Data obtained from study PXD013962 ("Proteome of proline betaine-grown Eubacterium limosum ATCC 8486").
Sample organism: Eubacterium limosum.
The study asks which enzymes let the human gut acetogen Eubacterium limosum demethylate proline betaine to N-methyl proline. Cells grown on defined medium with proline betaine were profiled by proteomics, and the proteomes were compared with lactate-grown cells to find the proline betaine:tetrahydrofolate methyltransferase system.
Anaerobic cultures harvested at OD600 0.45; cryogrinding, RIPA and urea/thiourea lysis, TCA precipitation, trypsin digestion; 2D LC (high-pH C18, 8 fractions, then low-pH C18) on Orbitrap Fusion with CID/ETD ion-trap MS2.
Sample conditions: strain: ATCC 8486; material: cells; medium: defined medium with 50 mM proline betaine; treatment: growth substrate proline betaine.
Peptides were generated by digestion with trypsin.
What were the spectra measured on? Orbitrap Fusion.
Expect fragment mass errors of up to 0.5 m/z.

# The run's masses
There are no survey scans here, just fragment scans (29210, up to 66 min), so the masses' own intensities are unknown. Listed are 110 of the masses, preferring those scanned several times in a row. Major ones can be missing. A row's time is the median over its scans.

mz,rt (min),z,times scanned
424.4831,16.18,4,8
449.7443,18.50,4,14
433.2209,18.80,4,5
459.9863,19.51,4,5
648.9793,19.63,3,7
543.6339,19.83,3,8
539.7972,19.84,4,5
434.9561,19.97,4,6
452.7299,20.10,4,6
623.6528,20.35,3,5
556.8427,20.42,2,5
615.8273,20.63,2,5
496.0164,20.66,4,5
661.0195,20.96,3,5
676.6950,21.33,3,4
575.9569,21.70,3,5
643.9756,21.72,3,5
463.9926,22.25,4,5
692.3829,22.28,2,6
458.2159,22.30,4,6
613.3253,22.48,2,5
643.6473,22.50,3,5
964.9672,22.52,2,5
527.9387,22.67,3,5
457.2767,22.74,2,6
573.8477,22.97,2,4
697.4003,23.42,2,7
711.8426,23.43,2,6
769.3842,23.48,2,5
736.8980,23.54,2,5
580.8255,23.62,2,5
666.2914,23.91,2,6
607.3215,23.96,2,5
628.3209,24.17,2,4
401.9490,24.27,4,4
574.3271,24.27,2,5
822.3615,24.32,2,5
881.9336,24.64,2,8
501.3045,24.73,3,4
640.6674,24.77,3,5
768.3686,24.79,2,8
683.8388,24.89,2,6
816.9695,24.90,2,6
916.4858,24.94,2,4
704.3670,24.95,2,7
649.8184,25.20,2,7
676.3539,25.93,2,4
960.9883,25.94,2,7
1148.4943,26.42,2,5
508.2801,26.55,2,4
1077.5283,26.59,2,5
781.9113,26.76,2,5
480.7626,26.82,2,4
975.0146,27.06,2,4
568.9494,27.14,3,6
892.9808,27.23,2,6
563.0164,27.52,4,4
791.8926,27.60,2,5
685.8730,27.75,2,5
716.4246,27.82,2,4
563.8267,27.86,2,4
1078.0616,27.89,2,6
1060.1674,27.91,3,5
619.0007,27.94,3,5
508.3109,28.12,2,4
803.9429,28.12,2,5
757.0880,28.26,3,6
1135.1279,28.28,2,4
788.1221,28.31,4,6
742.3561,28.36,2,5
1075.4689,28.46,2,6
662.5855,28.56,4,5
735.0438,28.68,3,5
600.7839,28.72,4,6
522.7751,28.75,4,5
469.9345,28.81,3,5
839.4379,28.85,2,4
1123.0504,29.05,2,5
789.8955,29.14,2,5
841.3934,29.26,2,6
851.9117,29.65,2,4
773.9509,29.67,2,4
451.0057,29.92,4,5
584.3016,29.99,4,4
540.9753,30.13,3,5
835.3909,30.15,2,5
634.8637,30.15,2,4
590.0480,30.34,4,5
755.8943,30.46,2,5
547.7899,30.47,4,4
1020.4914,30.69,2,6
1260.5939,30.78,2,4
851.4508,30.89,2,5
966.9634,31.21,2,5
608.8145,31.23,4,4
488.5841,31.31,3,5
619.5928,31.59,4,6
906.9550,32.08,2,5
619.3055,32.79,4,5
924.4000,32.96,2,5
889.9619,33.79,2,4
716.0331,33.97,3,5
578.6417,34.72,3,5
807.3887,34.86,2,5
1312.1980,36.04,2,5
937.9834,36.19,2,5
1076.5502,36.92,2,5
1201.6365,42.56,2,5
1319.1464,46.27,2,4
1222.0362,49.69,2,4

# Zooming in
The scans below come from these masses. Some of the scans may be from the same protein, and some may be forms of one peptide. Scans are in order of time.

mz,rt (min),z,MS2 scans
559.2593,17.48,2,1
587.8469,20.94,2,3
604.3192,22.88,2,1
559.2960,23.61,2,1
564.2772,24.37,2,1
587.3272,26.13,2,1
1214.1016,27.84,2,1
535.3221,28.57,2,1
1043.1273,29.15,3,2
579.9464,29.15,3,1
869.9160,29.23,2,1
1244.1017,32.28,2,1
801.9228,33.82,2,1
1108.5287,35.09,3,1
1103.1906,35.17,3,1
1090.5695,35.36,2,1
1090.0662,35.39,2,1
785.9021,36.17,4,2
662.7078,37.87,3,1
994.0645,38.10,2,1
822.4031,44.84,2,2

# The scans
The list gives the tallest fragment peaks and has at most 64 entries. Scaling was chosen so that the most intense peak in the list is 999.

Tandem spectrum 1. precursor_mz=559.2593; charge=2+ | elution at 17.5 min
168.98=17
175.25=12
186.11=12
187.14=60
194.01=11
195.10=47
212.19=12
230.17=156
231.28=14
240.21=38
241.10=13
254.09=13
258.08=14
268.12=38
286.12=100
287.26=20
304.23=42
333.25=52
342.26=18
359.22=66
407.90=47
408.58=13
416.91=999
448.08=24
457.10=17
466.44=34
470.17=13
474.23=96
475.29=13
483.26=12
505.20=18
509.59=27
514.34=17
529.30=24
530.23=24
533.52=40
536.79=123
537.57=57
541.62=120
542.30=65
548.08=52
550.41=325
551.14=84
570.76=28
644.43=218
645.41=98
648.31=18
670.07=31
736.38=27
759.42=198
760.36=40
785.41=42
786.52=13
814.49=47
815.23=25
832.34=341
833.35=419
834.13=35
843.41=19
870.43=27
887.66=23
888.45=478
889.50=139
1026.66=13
Possible sequences:
1) TQEDPVDGTR (prob. 0.99)
From: Probable dual-specificity RNA methyltransferase RlmN (rlmN, A0AAC9QUB1)
Peak labels:
mz,ion
230.17,b2
333.25,y3
359.22,b3
474.23,b4
475.29,b4 isotope
529.30,y5-H2O
530.23,y5-NH3
550.41,precursor-H2O++
551.14,precursor-NH3++
644.43,y6
645.41,y6 isotope
759.42,y7
760.36,y7 isotope
785.41,b7
786.52,b7 isotope
814.49,a8
870.43,y8-H2O
888.45,y8
889.50,y8 isotope

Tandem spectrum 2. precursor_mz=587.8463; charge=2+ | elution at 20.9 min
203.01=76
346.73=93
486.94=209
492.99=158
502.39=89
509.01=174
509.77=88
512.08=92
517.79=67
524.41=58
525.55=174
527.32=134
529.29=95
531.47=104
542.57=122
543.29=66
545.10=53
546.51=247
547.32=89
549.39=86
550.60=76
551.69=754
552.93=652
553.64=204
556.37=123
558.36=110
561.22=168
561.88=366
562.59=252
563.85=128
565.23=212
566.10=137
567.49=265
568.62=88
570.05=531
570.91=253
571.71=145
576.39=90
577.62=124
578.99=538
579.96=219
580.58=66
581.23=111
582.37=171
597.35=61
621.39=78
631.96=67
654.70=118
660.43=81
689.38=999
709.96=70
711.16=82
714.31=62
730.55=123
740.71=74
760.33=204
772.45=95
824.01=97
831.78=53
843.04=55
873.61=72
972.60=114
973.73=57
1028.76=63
Possible sequences:
1) AMVISKPTISK (prob. 0.90)
From: ECF transporter S component (B2M23_02635, A0AAC9QRN7)
Peak labels:
mz,ion
203.01,b2
486.94,y9++
502.39,b5
527.32,y5-H2O
543.29,y10-H2O++
578.99,precursor-H2O++
760.33,y7
873.61,y8
972.60,y9
973.73,y9 isotope
1028.76,b10

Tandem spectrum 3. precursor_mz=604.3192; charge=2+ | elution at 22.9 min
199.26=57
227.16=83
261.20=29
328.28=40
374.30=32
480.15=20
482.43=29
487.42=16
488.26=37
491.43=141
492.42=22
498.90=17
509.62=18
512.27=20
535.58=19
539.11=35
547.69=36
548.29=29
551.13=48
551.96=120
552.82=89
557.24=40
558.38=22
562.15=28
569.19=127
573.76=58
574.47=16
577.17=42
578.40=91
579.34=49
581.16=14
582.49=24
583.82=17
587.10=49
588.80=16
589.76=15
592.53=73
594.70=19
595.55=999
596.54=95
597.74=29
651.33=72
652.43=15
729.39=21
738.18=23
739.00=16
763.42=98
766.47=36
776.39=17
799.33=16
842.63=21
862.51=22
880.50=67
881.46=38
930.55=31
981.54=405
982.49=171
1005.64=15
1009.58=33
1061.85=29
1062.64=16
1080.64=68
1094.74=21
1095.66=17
Possible sequences:
1) ILTNDYNLNK (prob. 0.99)
From: PIN/TRAM domain-containing protein (B2M23_01300, A0AAC9QRL6)
Peak labels:
mz,ion
199.26,a2
227.16,b2
261.20,y2
328.28,b3
374.30,y3
488.26,y4
491.43,y8++
557.24,b5
595.55,precursor-H2O++
651.33,y5
652.43,y5 isotope
766.47,y6
880.50,y7
881.46,y7 isotope
930.55,b8-NH3
981.54,y8
982.49,y8 isotope

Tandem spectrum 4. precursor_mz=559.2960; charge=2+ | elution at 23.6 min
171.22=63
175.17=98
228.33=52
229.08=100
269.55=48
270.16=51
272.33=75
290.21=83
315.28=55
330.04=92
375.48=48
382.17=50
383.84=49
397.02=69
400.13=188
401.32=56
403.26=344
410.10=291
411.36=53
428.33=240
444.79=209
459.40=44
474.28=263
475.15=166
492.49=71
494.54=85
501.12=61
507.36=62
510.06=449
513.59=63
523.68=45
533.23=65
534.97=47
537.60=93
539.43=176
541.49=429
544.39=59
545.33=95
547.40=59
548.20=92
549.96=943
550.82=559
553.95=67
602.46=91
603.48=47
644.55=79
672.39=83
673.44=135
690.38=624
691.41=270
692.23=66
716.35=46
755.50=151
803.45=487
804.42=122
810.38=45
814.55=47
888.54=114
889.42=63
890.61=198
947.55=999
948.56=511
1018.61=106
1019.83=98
Possible sequences:
1) VAGSLESAIDR (prob. 0.99)
From: Lactate utilization protein (B2M23_00975, A0AAC9QRI2)
Peak labels:
mz,ion
171.22,b2
175.17,y1
228.33,b3
290.21,y2
315.28,b4
403.26,y3
428.33,b5
474.28,y4
510.06,y10++
539.43,b6-H2O
544.39,y5-NH3
549.96,precursor-H2O++
672.39,y6-H2O
673.44,y6-NH3
690.38,y6
691.41,y6 isotope
803.45,y7
804.42,y7 isotope
890.61,y8
947.55,y9
948.56,y9 isotope
1018.61,y10

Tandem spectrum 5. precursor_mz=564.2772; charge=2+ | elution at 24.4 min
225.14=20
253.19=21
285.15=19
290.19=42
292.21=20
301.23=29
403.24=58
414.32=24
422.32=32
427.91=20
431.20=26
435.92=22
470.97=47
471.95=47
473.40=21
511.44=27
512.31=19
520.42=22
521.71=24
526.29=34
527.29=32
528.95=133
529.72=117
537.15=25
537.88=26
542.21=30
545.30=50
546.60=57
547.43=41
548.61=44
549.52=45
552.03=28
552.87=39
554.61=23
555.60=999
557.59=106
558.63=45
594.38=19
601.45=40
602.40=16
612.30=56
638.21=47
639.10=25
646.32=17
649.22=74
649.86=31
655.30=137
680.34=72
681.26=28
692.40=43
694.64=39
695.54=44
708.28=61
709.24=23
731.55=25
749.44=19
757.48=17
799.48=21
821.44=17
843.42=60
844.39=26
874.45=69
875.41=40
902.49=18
Possible sequences:
1) QGVYNYIDR (prob. 0.98)
From: Lactate utilization protein (B2M23_00975, A0AAC9QRI2)
Peak labels:
mz,ion
290.19,y2
403.24,y3
431.20,b4-NH3
545.30,b5-NH3
555.60,precursor-H2O++
680.34,y5
681.26,y5 isotope
708.28,b6-NH3
709.24,b6-NH3 isotope
843.42,y6
844.39,y6 isotope

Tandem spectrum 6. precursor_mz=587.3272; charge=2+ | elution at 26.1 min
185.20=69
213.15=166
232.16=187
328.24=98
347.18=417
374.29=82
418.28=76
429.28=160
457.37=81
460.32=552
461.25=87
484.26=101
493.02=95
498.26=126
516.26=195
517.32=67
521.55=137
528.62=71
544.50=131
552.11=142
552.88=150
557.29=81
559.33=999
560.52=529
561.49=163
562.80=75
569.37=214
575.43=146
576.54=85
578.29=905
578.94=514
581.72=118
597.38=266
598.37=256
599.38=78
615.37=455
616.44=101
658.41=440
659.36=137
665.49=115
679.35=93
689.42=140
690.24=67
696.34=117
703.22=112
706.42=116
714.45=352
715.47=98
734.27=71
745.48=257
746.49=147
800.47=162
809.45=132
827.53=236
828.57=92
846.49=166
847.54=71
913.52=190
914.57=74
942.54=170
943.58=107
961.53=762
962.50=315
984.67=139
Possible sequences:
1) VLDTSVVIDGR (prob. 0.99)
From: PIN/TRAM domain-containing protein (B2M23_01300, A0AAC9QRL6)
Peak labels:
mz,ion
185.20,a2
213.15,b2
232.16,y2
328.24,b3
347.18,y3
429.28,b4
460.32,y4
461.25,y4 isotope
498.26,b5-H2O
516.26,b5
517.32,b5 isotope
559.33,y5
578.29,precursor-H2O++
597.38,b6-H2O
615.37,b6
616.44,b6 isotope
658.41,y6
659.36,y6 isotope
696.34,b7-H2O
714.45,b7
715.47,b7 isotope
745.48,y7
746.49,y7 isotope
809.45,b8-H2O
827.53,b8
828.57,b8 isotope
846.49,y8
847.54,y8 isotope
942.54,b9
943.58,b9 isotope
961.53,y9
962.50,y9 isotope

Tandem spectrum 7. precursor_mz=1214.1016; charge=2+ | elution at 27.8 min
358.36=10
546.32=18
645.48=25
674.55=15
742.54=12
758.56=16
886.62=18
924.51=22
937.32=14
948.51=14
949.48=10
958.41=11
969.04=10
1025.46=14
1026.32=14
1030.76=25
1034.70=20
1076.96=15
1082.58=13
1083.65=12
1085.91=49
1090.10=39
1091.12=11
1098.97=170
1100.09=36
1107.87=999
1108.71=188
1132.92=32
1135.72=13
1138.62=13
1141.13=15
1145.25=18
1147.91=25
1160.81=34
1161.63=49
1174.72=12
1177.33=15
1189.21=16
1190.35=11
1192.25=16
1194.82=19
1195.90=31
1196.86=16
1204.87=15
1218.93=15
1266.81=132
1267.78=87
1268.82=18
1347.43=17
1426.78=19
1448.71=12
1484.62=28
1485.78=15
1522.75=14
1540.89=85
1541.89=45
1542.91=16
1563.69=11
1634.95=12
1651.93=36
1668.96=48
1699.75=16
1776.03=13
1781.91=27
Possible sequences: unassigned

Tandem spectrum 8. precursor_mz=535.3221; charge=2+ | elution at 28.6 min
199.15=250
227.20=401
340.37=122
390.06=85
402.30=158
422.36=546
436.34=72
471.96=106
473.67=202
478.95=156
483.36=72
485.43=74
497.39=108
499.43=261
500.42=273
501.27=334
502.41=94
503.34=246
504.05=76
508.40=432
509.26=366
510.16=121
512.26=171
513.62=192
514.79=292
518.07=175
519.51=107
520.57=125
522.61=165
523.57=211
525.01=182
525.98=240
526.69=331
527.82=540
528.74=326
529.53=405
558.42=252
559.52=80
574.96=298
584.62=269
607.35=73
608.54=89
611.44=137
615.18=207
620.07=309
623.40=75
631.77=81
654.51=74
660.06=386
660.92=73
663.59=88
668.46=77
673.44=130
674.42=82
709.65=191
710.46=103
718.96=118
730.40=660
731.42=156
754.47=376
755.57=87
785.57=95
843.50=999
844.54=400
Possible sequences:
1) LLLGDGVNIR (prob. 0.99)
From: Formamidopyrimidine-DNA glycosylase (PTZ04_05315, A0ABT5ULS0)
Peak labels:
mz,ion
199.15,a2
227.20,b2
340.37,b3
402.30,y3
422.36,y8++
478.95,y9++
483.36,y4-H2O
501.27,y4
502.41,y4 isotope
512.26,b5
526.69,precursor-H2O++
558.42,y5
559.52,y5 isotope
668.46,b7
673.44,y6
730.40,y7
731.42,y7 isotope
843.50,y8
844.54,y8 isotope

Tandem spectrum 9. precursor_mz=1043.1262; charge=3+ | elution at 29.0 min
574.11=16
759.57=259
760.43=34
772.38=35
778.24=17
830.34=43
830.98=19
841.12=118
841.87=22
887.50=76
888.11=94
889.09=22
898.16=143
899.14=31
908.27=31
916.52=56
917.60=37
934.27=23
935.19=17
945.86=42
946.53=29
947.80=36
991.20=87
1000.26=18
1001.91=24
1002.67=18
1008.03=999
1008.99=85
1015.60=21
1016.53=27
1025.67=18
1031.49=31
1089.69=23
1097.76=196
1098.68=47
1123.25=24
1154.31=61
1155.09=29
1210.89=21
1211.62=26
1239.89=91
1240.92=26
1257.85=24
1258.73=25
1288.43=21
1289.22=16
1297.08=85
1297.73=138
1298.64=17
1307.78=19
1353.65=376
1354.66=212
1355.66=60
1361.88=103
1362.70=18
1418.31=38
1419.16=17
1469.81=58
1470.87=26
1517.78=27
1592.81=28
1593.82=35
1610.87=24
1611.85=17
Possible sequences:
1) EYLEN(deam)GNIVNSVNYPNC(cam)SMGVC(cam)NSVHR (prob. 0.65)
2) EYLENGN(deam)IVNSVNYPNC(cam)SMGVC(cam)NSVHR (prob. 0.25)
Localization is not certain.
From: D-3-phosphoglycerate dehydrogenase (B2M23_00270, A0AAC9W1P4)
Peak labels (first sequence):
mz,ion
759.57,y13++
772.38,y6
841.12,y14++
898.16,y15++
934.27,b8
935.19,b8 isotope
991.20,y17++
1016.53,b9-NH3
1097.76,y19++
1154.31,y20++
1239.89,y22++
1258.73,b22++
1297.08,y23++
1361.88,y24++
1418.31,y25++
1517.78,y13
1592.81,b14-H2O
1610.87,b14
1611.85,b14 isotope

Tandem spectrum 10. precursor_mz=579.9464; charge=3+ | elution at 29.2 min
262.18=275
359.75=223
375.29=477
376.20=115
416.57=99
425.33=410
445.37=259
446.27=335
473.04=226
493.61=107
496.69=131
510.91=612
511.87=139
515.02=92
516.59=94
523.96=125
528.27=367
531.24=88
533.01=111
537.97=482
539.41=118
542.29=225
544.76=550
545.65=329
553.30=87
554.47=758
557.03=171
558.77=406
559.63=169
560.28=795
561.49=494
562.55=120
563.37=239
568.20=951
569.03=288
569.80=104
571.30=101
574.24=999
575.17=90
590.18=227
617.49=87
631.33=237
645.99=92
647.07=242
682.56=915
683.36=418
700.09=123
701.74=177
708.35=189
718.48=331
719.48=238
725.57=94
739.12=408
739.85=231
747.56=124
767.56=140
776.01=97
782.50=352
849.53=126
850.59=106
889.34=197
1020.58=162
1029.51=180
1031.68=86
Possible sequences:
1) GMMAHTFLMSANAISR (prob. 0.99)
From: Lactate utilization protein (B2M23_00975, A0AAC9QRI2)
Peak labels:
mz,ion
262.18,y2
359.75,y7++
375.29,y3
376.20,y3 isotope
425.33,y8++
445.37,b8++
446.27,y4
510.91,b9++
528.27,b5
542.29,y5-H2O
554.47,b10++
560.28,y5
574.24,precursor-H2O+++
631.33,y6
647.07,b12++
682.56,b13++
718.48,y7
739.12,b14++
782.50,b15++
849.53,y8
1020.58,b9

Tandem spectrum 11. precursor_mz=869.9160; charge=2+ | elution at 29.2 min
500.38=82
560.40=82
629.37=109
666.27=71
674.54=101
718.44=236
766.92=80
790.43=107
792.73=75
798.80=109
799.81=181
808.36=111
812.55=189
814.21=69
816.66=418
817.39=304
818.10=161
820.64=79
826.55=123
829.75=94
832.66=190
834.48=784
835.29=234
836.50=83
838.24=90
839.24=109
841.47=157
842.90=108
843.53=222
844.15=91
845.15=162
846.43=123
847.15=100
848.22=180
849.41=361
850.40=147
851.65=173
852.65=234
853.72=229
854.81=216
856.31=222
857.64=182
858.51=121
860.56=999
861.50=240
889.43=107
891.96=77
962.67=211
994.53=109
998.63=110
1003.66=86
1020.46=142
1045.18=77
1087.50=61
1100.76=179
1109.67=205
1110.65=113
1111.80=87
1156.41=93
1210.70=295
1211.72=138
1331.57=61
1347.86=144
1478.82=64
Possible sequences:
1) GMMAHTFLMSANAISR isolated at M+1 (prob. 0.90)
From: Lactate utilization protein (B2M23_00975, A0AAC9QRI2)
Peak labels:
mz,ion
560.40,y5
629.37,b6
674.54,y12++
718.44,y7
849.41,y8
850.40,y8 isotope
860.56,precursor-H2O++
889.43,b8
962.67,y9
1020.46,b9
1109.67,y10
1110.65,y10 isotope
1210.70,y11
1211.72,y11 isotope
1347.86,y12

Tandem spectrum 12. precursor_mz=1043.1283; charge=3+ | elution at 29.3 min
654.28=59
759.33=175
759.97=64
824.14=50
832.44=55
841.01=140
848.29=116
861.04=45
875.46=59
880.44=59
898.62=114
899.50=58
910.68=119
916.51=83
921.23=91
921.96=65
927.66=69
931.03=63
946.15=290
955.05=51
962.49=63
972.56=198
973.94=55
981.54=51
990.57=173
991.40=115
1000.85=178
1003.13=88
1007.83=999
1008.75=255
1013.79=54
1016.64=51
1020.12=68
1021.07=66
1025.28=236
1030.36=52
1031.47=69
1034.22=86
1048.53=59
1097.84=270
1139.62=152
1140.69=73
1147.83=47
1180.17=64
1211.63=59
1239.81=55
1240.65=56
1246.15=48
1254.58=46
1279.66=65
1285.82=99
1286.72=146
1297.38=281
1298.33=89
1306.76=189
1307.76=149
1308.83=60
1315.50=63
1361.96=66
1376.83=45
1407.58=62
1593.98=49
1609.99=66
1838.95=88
Possible sequences:
1) EYLENGNIVNSVNYPNC(cam)SMGVC(cam)N(deam)SVHR (prob. 0.30)
2) EYLENGNIVNSVN(deam)YPNC(cam)SMGVC(cam)NSVHR (prob. 0.30)
3) EYLENGNIVN(deam)SVNYPNC(cam)SMGVC(cam)NSVHR (prob. 0.15)
Localization is not certain.
From: D-3-phosphoglycerate dehydrogenase (B2M23_00270, A0AAC9W1P4), if the peptide is right
Peak labels (first sequence):
mz,ion
654.28,y11++
759.97,y13++
832.44,y14-H2O++
898.62,y15++
910.68,b16++
916.51,b8-NH3
946.15,y25+++
1034.22,b18++
1048.53,y18++
1097.84,y19++
1211.63,y21++
1297.38,y23++
1306.76,b23-H2O++

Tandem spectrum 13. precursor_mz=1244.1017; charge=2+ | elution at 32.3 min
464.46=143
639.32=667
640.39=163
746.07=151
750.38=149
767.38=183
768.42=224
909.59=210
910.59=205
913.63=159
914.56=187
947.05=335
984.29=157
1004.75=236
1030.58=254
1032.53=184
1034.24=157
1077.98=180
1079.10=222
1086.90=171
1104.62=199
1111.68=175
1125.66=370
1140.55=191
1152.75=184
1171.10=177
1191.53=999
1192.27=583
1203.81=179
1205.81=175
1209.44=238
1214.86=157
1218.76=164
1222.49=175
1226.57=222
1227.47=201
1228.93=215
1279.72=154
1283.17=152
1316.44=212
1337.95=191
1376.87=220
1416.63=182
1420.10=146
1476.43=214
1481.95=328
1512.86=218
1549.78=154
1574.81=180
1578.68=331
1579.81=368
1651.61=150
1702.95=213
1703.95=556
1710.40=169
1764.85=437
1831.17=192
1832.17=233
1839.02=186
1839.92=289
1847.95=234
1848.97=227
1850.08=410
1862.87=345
Possible sequences:
1) LLNANVVNASDGQNYFQPYMTK (prob. 0.90)
From: Trifunctional nucleotide phosphoesterase protein YfkN (B2M23_09045, A0AAC9QTY0)
Peak labels:
mz,ion
639.32,y5
640.39,y5 isotope
750.38,y6-NH3
767.38,y6
909.59,b9
914.56,y7
1111.68,b11
1191.53,y9
1279.72,b13-NH3
1578.68,y13
1579.81,y13 isotope
1862.87,y16

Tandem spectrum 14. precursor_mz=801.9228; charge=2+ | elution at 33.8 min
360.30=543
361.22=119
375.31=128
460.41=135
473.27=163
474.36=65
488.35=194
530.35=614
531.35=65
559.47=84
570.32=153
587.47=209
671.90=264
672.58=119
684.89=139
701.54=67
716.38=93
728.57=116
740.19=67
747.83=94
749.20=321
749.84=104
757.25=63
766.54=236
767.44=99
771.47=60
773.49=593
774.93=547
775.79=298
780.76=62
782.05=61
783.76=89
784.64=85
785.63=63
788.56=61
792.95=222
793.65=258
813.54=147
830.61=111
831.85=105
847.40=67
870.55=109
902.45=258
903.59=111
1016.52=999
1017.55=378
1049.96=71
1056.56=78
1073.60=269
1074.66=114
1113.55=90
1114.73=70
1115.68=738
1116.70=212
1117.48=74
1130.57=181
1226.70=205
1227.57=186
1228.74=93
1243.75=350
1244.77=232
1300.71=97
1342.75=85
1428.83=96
Possible sequences:
1) FLNIVNEGWGIGQR (prob. 0.99)
From: Probable dual-specificity RNA methyltransferase RlmN (rlmN, A0AAC9QUB1)
Peak labels:
mz,ion
360.30,y3
361.22,y3 isotope
375.31,b3
460.41,a4
473.27,y4
474.36,y4 isotope
488.35,b4
530.35,y5
531.35,y5 isotope
559.47,a5
570.32,b5-NH3
587.47,b5
671.90,y12++
701.54,b6
716.38,y6
728.57,y13++
773.49,y7
792.95,precursor-H2O++
813.54,b7-NH3
830.61,b7
870.55,b8-NH3
902.45,y8
903.59,y8 isotope
1016.52,y9
1017.55,y9 isotope
1056.56,b9-NH3
1073.60,b9
1074.66,b9 isotope
1113.55,b10-NH3
1114.73,b10-NH3 isotope
1115.68,y10
1116.70,y10 isotope
1130.57,b10
1226.70,b11-NH3
1227.57,b11-NH3 isotope
1228.74,y11
1243.75,b11
1244.77,b11 isotope
1300.71,b12
1342.75,y12
1428.83,b13

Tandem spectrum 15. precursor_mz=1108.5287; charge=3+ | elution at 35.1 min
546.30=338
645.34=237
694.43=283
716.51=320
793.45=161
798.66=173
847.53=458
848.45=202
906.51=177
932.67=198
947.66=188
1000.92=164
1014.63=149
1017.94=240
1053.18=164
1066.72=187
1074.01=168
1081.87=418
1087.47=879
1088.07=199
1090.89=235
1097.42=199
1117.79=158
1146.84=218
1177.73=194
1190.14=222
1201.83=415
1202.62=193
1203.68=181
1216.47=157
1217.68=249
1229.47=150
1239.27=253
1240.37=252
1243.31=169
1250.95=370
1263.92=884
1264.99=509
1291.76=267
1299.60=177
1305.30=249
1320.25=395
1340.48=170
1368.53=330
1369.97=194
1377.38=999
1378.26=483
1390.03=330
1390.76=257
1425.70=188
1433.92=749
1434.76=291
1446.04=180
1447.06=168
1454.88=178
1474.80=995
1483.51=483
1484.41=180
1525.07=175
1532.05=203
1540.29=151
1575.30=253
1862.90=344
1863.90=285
Possible sequences:
1) M(ox)PNVINIPHLGASTPESEENC(cam)AVMAVEELR (prob. 0.99)
From: D-3-phosphoglycerate dehydrogenase (B2M23_00270, A0AAC9W1P4)
Peak labels:
mz,ion
546.30,y4
645.34,y5
716.51,y6
847.53,y7
848.45,y7 isotope
1014.63,b9-H2O
1074.01,b20++
1146.84,y21++
1177.73,y10
1239.27,b23++
1263.92,y23++
1291.76,y11
1320.25,y24++
1340.48,b25++
1377.38,y25++
1390.03,b26++
1433.92,y26++
1483.51,y27++
1540.29,y28++
1575.30,b29++
1862.90,y16
1863.90,y16 isotope

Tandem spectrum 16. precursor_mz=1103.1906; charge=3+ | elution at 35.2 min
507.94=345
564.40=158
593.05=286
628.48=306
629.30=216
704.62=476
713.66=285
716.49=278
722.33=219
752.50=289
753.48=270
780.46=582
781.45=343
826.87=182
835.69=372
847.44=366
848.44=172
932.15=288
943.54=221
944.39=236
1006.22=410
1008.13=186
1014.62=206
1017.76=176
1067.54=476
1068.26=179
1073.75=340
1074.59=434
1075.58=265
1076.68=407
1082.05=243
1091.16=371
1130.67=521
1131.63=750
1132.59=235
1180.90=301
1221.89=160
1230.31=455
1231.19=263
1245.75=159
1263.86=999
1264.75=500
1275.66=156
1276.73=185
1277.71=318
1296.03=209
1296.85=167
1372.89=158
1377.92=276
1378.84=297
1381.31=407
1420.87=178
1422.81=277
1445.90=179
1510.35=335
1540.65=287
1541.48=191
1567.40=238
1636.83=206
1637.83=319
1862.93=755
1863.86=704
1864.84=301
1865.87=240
Against scan 15, this peptide measures about 16.01 Da lighter. The peaks in common include scan 15's y6, y7, y16, y23++ and y28++. Shifted by that mass, divided by the ion's charge: scan 15's b29++ to 1567.40.
Possible sequences:
1) MPNVINIPHLGASTPESEENC(cam)AVMAVEELR (prob. 0.90)
From: D-3-phosphoglycerate dehydrogenase (B2M23_00270, A0AAC9W1P4)
Peak labels:
mz,ion
716.49,y6
847.44,y7
848.44,y7 isotope
932.15,y16++
944.39,b18++
1017.76,y9 or y18-NH3++
1263.86,y23++
1372.89,b26-H2O++
1420.87,y12
1445.90,b14
1540.65,y28++
1567.40,b29++
1636.83,y14
1862.93,y16
1863.86,y16 isotope

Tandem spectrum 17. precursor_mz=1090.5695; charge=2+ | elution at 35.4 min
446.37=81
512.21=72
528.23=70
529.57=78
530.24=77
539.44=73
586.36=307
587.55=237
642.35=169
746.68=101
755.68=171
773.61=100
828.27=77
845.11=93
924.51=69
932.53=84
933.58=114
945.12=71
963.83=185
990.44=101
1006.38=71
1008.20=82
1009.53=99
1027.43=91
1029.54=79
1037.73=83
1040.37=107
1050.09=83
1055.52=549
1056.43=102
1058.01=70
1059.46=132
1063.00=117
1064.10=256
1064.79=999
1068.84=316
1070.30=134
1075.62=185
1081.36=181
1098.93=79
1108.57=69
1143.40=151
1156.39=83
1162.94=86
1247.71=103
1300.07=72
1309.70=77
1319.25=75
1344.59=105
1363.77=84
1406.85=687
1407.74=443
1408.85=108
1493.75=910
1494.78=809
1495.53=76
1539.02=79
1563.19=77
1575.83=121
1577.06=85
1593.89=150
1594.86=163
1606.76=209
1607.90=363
Possible sequences:
1) VGVFGLISPDVYSSTAPENVK isolated at M+1 (prob. 0.90)
From: Trifunctional nucleotide phosphoesterase protein YfkN (B2M23_09045, A0AAC9QTY0)
Peak labels:
mz,ion
539.44,y10-H2O++
586.36,y5
773.61,b8
932.53,y9
1081.36,precursor-H2O++
1247.71,b12
1309.70,y12
1406.85,y13
1407.74,y13 isotope
1493.75,y14
1494.78,y14 isotope
1575.83,b16-H2O
1593.89,b16
1594.86,b16 isotope
1606.76,y15

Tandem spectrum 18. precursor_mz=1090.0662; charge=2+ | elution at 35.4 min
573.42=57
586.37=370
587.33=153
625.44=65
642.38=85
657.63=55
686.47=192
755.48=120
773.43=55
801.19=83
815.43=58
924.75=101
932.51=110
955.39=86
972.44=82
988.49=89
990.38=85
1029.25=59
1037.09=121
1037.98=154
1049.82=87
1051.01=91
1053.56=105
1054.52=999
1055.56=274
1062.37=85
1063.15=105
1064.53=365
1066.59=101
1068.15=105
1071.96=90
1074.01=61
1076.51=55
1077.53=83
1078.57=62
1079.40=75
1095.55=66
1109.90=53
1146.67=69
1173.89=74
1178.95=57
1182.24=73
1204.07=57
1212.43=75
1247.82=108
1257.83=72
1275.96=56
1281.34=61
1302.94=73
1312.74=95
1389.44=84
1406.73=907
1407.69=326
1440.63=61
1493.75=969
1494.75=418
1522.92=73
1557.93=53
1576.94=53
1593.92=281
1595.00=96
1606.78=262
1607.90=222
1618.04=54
Possible sequences:
1) VGVFGLISPDVYSSTAPENVK (prob. 0.90)
From: Trifunctional nucleotide phosphoesterase protein YfkN (B2M23_09045, A0AAC9QTY0)
Peak labels:
mz,ion
573.42,b6
586.37,y5
587.33,y5 isotope
686.47,b7
755.48,b8-H2O
773.43,b8
932.51,y9
1066.59,b11-H2O
1077.53,y10-H2O
1095.55,y10
1247.82,b12
1406.73,y13
1407.69,y13 isotope
1493.75,y14
1494.75,y14 isotope
1522.92,b15
1593.92,b16
1595.00,b16 isotope
1606.78,y15
1607.90,y15 isotope

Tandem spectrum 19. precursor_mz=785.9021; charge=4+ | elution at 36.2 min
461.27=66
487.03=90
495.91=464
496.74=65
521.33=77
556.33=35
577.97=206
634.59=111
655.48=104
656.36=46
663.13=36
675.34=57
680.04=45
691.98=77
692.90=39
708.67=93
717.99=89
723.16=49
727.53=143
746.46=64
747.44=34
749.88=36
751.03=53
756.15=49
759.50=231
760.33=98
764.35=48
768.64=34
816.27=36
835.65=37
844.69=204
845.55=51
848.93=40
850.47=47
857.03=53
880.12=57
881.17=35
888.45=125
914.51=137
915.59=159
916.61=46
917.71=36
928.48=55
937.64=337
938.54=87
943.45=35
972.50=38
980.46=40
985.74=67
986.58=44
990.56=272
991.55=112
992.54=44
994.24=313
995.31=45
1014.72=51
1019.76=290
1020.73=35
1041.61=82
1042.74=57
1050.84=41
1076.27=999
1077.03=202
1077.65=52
Possible sequences:
1) AIADKENADLILDAGDAFHGLPFATIEQGK (prob. 0.99)
From: Trifunctional nucleotide phosphoesterase protein YfkN (B2M23_09045, A0AAC9QTY0)
Peak labels:
mz,ion
461.27,y4
495.91,y9++
556.33,y5-H2O
577.97,b11++
634.59,b12++
675.34,y6
717.99,b21+++
727.53,b14++
746.46,y7
747.44,y7 isotope
844.69,y16++
848.93,b17++
880.12,y17++
928.48,b9
937.64,y18++
972.50,y9-H2O
990.56,y9
991.55,y9 isotope
994.24,y19++
1019.76,b20++
1041.61,b10
1042.74,b10 isotope
1076.27,b21++

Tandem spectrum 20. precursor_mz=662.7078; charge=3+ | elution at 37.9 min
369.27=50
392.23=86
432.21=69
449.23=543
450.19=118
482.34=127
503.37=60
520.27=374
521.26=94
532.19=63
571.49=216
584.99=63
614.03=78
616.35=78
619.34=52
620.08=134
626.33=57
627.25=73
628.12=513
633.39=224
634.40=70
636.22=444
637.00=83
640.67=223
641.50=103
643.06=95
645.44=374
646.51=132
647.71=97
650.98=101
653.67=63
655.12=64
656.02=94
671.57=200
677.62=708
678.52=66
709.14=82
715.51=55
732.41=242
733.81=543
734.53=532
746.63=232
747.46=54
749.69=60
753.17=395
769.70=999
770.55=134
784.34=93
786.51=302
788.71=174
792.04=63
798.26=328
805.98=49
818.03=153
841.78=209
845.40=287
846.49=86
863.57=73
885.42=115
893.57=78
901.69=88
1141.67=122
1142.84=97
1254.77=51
Possible sequences:
1) IALLAYGPDQVIVLAGMNK (prob. 0.99)
From: Lactate utilization protein (B2M23_00975, A0AAC9QRI2)
Peak labels:
mz,ion
392.23,y3
432.21,y4-NH3
449.23,y4
450.19,y4 isotope
482.34,b5
520.27,y5
521.26,y5 isotope
571.49,b11++
616.35,y6-NH3
628.12,b12++
633.39,y6
634.40,y6 isotope
643.06,y12++
645.44,b6
646.51,b6 isotope
671.57,y13++
677.62,b13++
732.41,y7
733.81,b14++
753.17,y14++
769.70,b15++
788.71,y15++
798.26,b16++
845.40,y8 or y16++
863.57,b17++
901.69,y17++
1141.67,b11
1142.84,b11 isotope
1254.77,b12

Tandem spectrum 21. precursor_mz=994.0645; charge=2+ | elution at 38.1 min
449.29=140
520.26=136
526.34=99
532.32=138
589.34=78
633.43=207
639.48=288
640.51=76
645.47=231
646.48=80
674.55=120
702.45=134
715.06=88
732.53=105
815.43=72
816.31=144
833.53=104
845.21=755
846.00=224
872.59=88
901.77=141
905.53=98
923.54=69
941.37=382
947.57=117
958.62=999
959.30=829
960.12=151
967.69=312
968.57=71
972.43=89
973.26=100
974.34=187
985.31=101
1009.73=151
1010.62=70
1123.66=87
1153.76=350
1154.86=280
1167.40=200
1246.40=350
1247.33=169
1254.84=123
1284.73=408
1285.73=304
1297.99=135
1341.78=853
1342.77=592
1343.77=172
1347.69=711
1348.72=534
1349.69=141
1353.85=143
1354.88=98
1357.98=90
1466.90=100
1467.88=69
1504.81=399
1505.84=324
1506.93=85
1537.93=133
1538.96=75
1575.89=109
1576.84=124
Possible sequences:
1) IALLAYGPDQVIVLAGMNK isolated at M+1 (prob. 0.90)
From: Lactate utilization protein (B2M23_00975, A0AAC9QRI2)
Peak labels:
mz,ion
449.29,y4
520.26,y5
633.43,y6
645.47,b6
646.48,b6 isotope
674.55,a7
702.45,b7
732.53,y7
845.21,y16++
901.77,y17++
1123.66,b11-H2O
1254.84,b12
1284.73,y12
1285.73,y12 isotope
1341.78,y13
1342.77,y13 isotope
1353.85,b13
1354.88,b13 isotope
1466.90,b14
1467.88,b14 isotope
1504.81,y14
1505.84,y14 isotope
1537.93,b15
1538.96,b15 isotope
1575.89,y15

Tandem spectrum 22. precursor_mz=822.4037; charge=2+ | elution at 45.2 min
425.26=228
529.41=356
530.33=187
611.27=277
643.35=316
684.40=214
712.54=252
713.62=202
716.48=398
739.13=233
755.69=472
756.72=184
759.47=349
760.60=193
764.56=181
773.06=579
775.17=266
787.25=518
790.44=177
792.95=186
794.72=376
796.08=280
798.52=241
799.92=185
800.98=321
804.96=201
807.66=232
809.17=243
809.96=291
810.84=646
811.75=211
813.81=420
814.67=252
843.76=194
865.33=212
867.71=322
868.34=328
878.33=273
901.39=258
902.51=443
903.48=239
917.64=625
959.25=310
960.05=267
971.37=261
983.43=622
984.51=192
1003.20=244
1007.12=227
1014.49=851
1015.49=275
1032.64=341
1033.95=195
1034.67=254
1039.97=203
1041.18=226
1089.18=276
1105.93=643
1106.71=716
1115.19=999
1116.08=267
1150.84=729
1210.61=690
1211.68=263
Possible sequences: unassigned

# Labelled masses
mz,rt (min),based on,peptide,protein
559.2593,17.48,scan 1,TQEDPVDGTR,rlmN
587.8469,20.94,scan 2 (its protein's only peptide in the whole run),AMVISKPTISK,ECF transporter S component (A0AAC9QRN7) (rests on one peptide)
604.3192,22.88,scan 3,ILTNDYNLNK,PIN/TRAM domain-containing protein (A0AAC9QRL6)
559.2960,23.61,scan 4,VAGSLESAIDR,Lactate utilization protein (A0AAC9QRI2)
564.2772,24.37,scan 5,QGVYNYIDR,Lactate utilization protein (A0AAC9QRI2)
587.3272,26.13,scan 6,VLDTSVVIDGR,PIN/TRAM domain-containing protein (A0AAC9QRL6)
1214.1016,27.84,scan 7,not assigned,-
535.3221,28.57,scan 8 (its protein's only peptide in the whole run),LLLGDGVNIR,Formamidopyrimidine-DNA glycosylase (A0ABT5ULS0) (rests on one peptide)
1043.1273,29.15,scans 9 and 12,EYLEN(deam)GNIVNSVNYPNC(cam)SMGVC(cam)NSVHR (site uncertain),D-3-phosphoglycerate dehydrogenase (A0AAC9W1P4)
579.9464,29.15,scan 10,GMMAHTFLMSANAISR,Lactate utilization protein (A0AAC9QRI2)
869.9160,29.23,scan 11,GMMAHTFLMSANAISR isolated at M+1,Lactate utilization protein (A0AAC9QRI2)
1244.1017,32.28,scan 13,LLNANVVNASDGQNYFQPYMTK,Trifunctional nucleotide phosphoesterase protein YfkN (A0AAC9QTY0)
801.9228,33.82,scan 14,FLNIVNEGWGIGQR,rlmN
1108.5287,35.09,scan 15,M(ox)PNVINIPHLGASTPESEENC(cam)AVMAVEELR,D-3-phosphoglycerate dehydrogenase (A0AAC9W1P4)
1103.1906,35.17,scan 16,MPNVINIPHLGASTPESEENC(cam)AVMAVEELR,D-3-phosphoglycerate dehydrogenase (A0AAC9W1P4)
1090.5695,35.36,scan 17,VGVFGLISPDVYSSTAPENVK isolated at M+1,Trifunctional nucleotide phosphoesterase protein YfkN (A0AAC9QTY0)
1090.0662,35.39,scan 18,VGVFGLISPDVYSSTAPENVK,Trifunctional nucleotide phosphoesterase protein YfkN (A0AAC9QTY0)
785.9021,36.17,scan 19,AIADKENADLILDAGDAFHGLPFATIEQGK,Trifunctional nucleotide phosphoesterase protein YfkN (A0AAC9QTY0)
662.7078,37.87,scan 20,IALLAYGPDQVIVLAGMNK,Lactate utilization protein (A0AAC9QRI2)
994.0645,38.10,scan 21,IALLAYGPDQVIVLAGMNK isolated at M+1,Lactate utilization protein (A0AAC9QRI2)
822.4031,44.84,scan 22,not assigned,-

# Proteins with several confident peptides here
- Scans 1 and 14: 2 peptides of Probable dual-specificity RNA methyltransferase RlmN (rlmN, A0AAC9QUB1). These scans cover residues 69-78 and 170-183 of its 340 residues.
- Scans 3 and 6: 2 peptides of PIN/TRAM domain-containing protein (B2M23_01300, A0AAC9QRL6). These scans cover residues 176-186 and 271-280 of its 368 residues.
- Scans 4, 5, 10, 11, 20 and 21: 4 peptides of Lactate utilization protein (B2M23_00975, A0AAC9QRI2). These scans cover residues 68-76, 92-107 and 121-150 of its 211 residues.
- Scans 9, 15 and 16: 2 peptides of D-3-phosphoglycerate dehydrogenase (B2M23_00270, A0AAC9W1P4). These scans cover residues 264-320 of its 389 residues. Scan 12 may belong here too.
- Scans 13, 17, 18 and 19: 3 peptides of Trifunctional nucleotide phosphoesterase protein YfkN (B2M23_09045, A0AAC9QTY0). These scans cover residues 64-93, 149-170 and 182-202 of its 635 residues.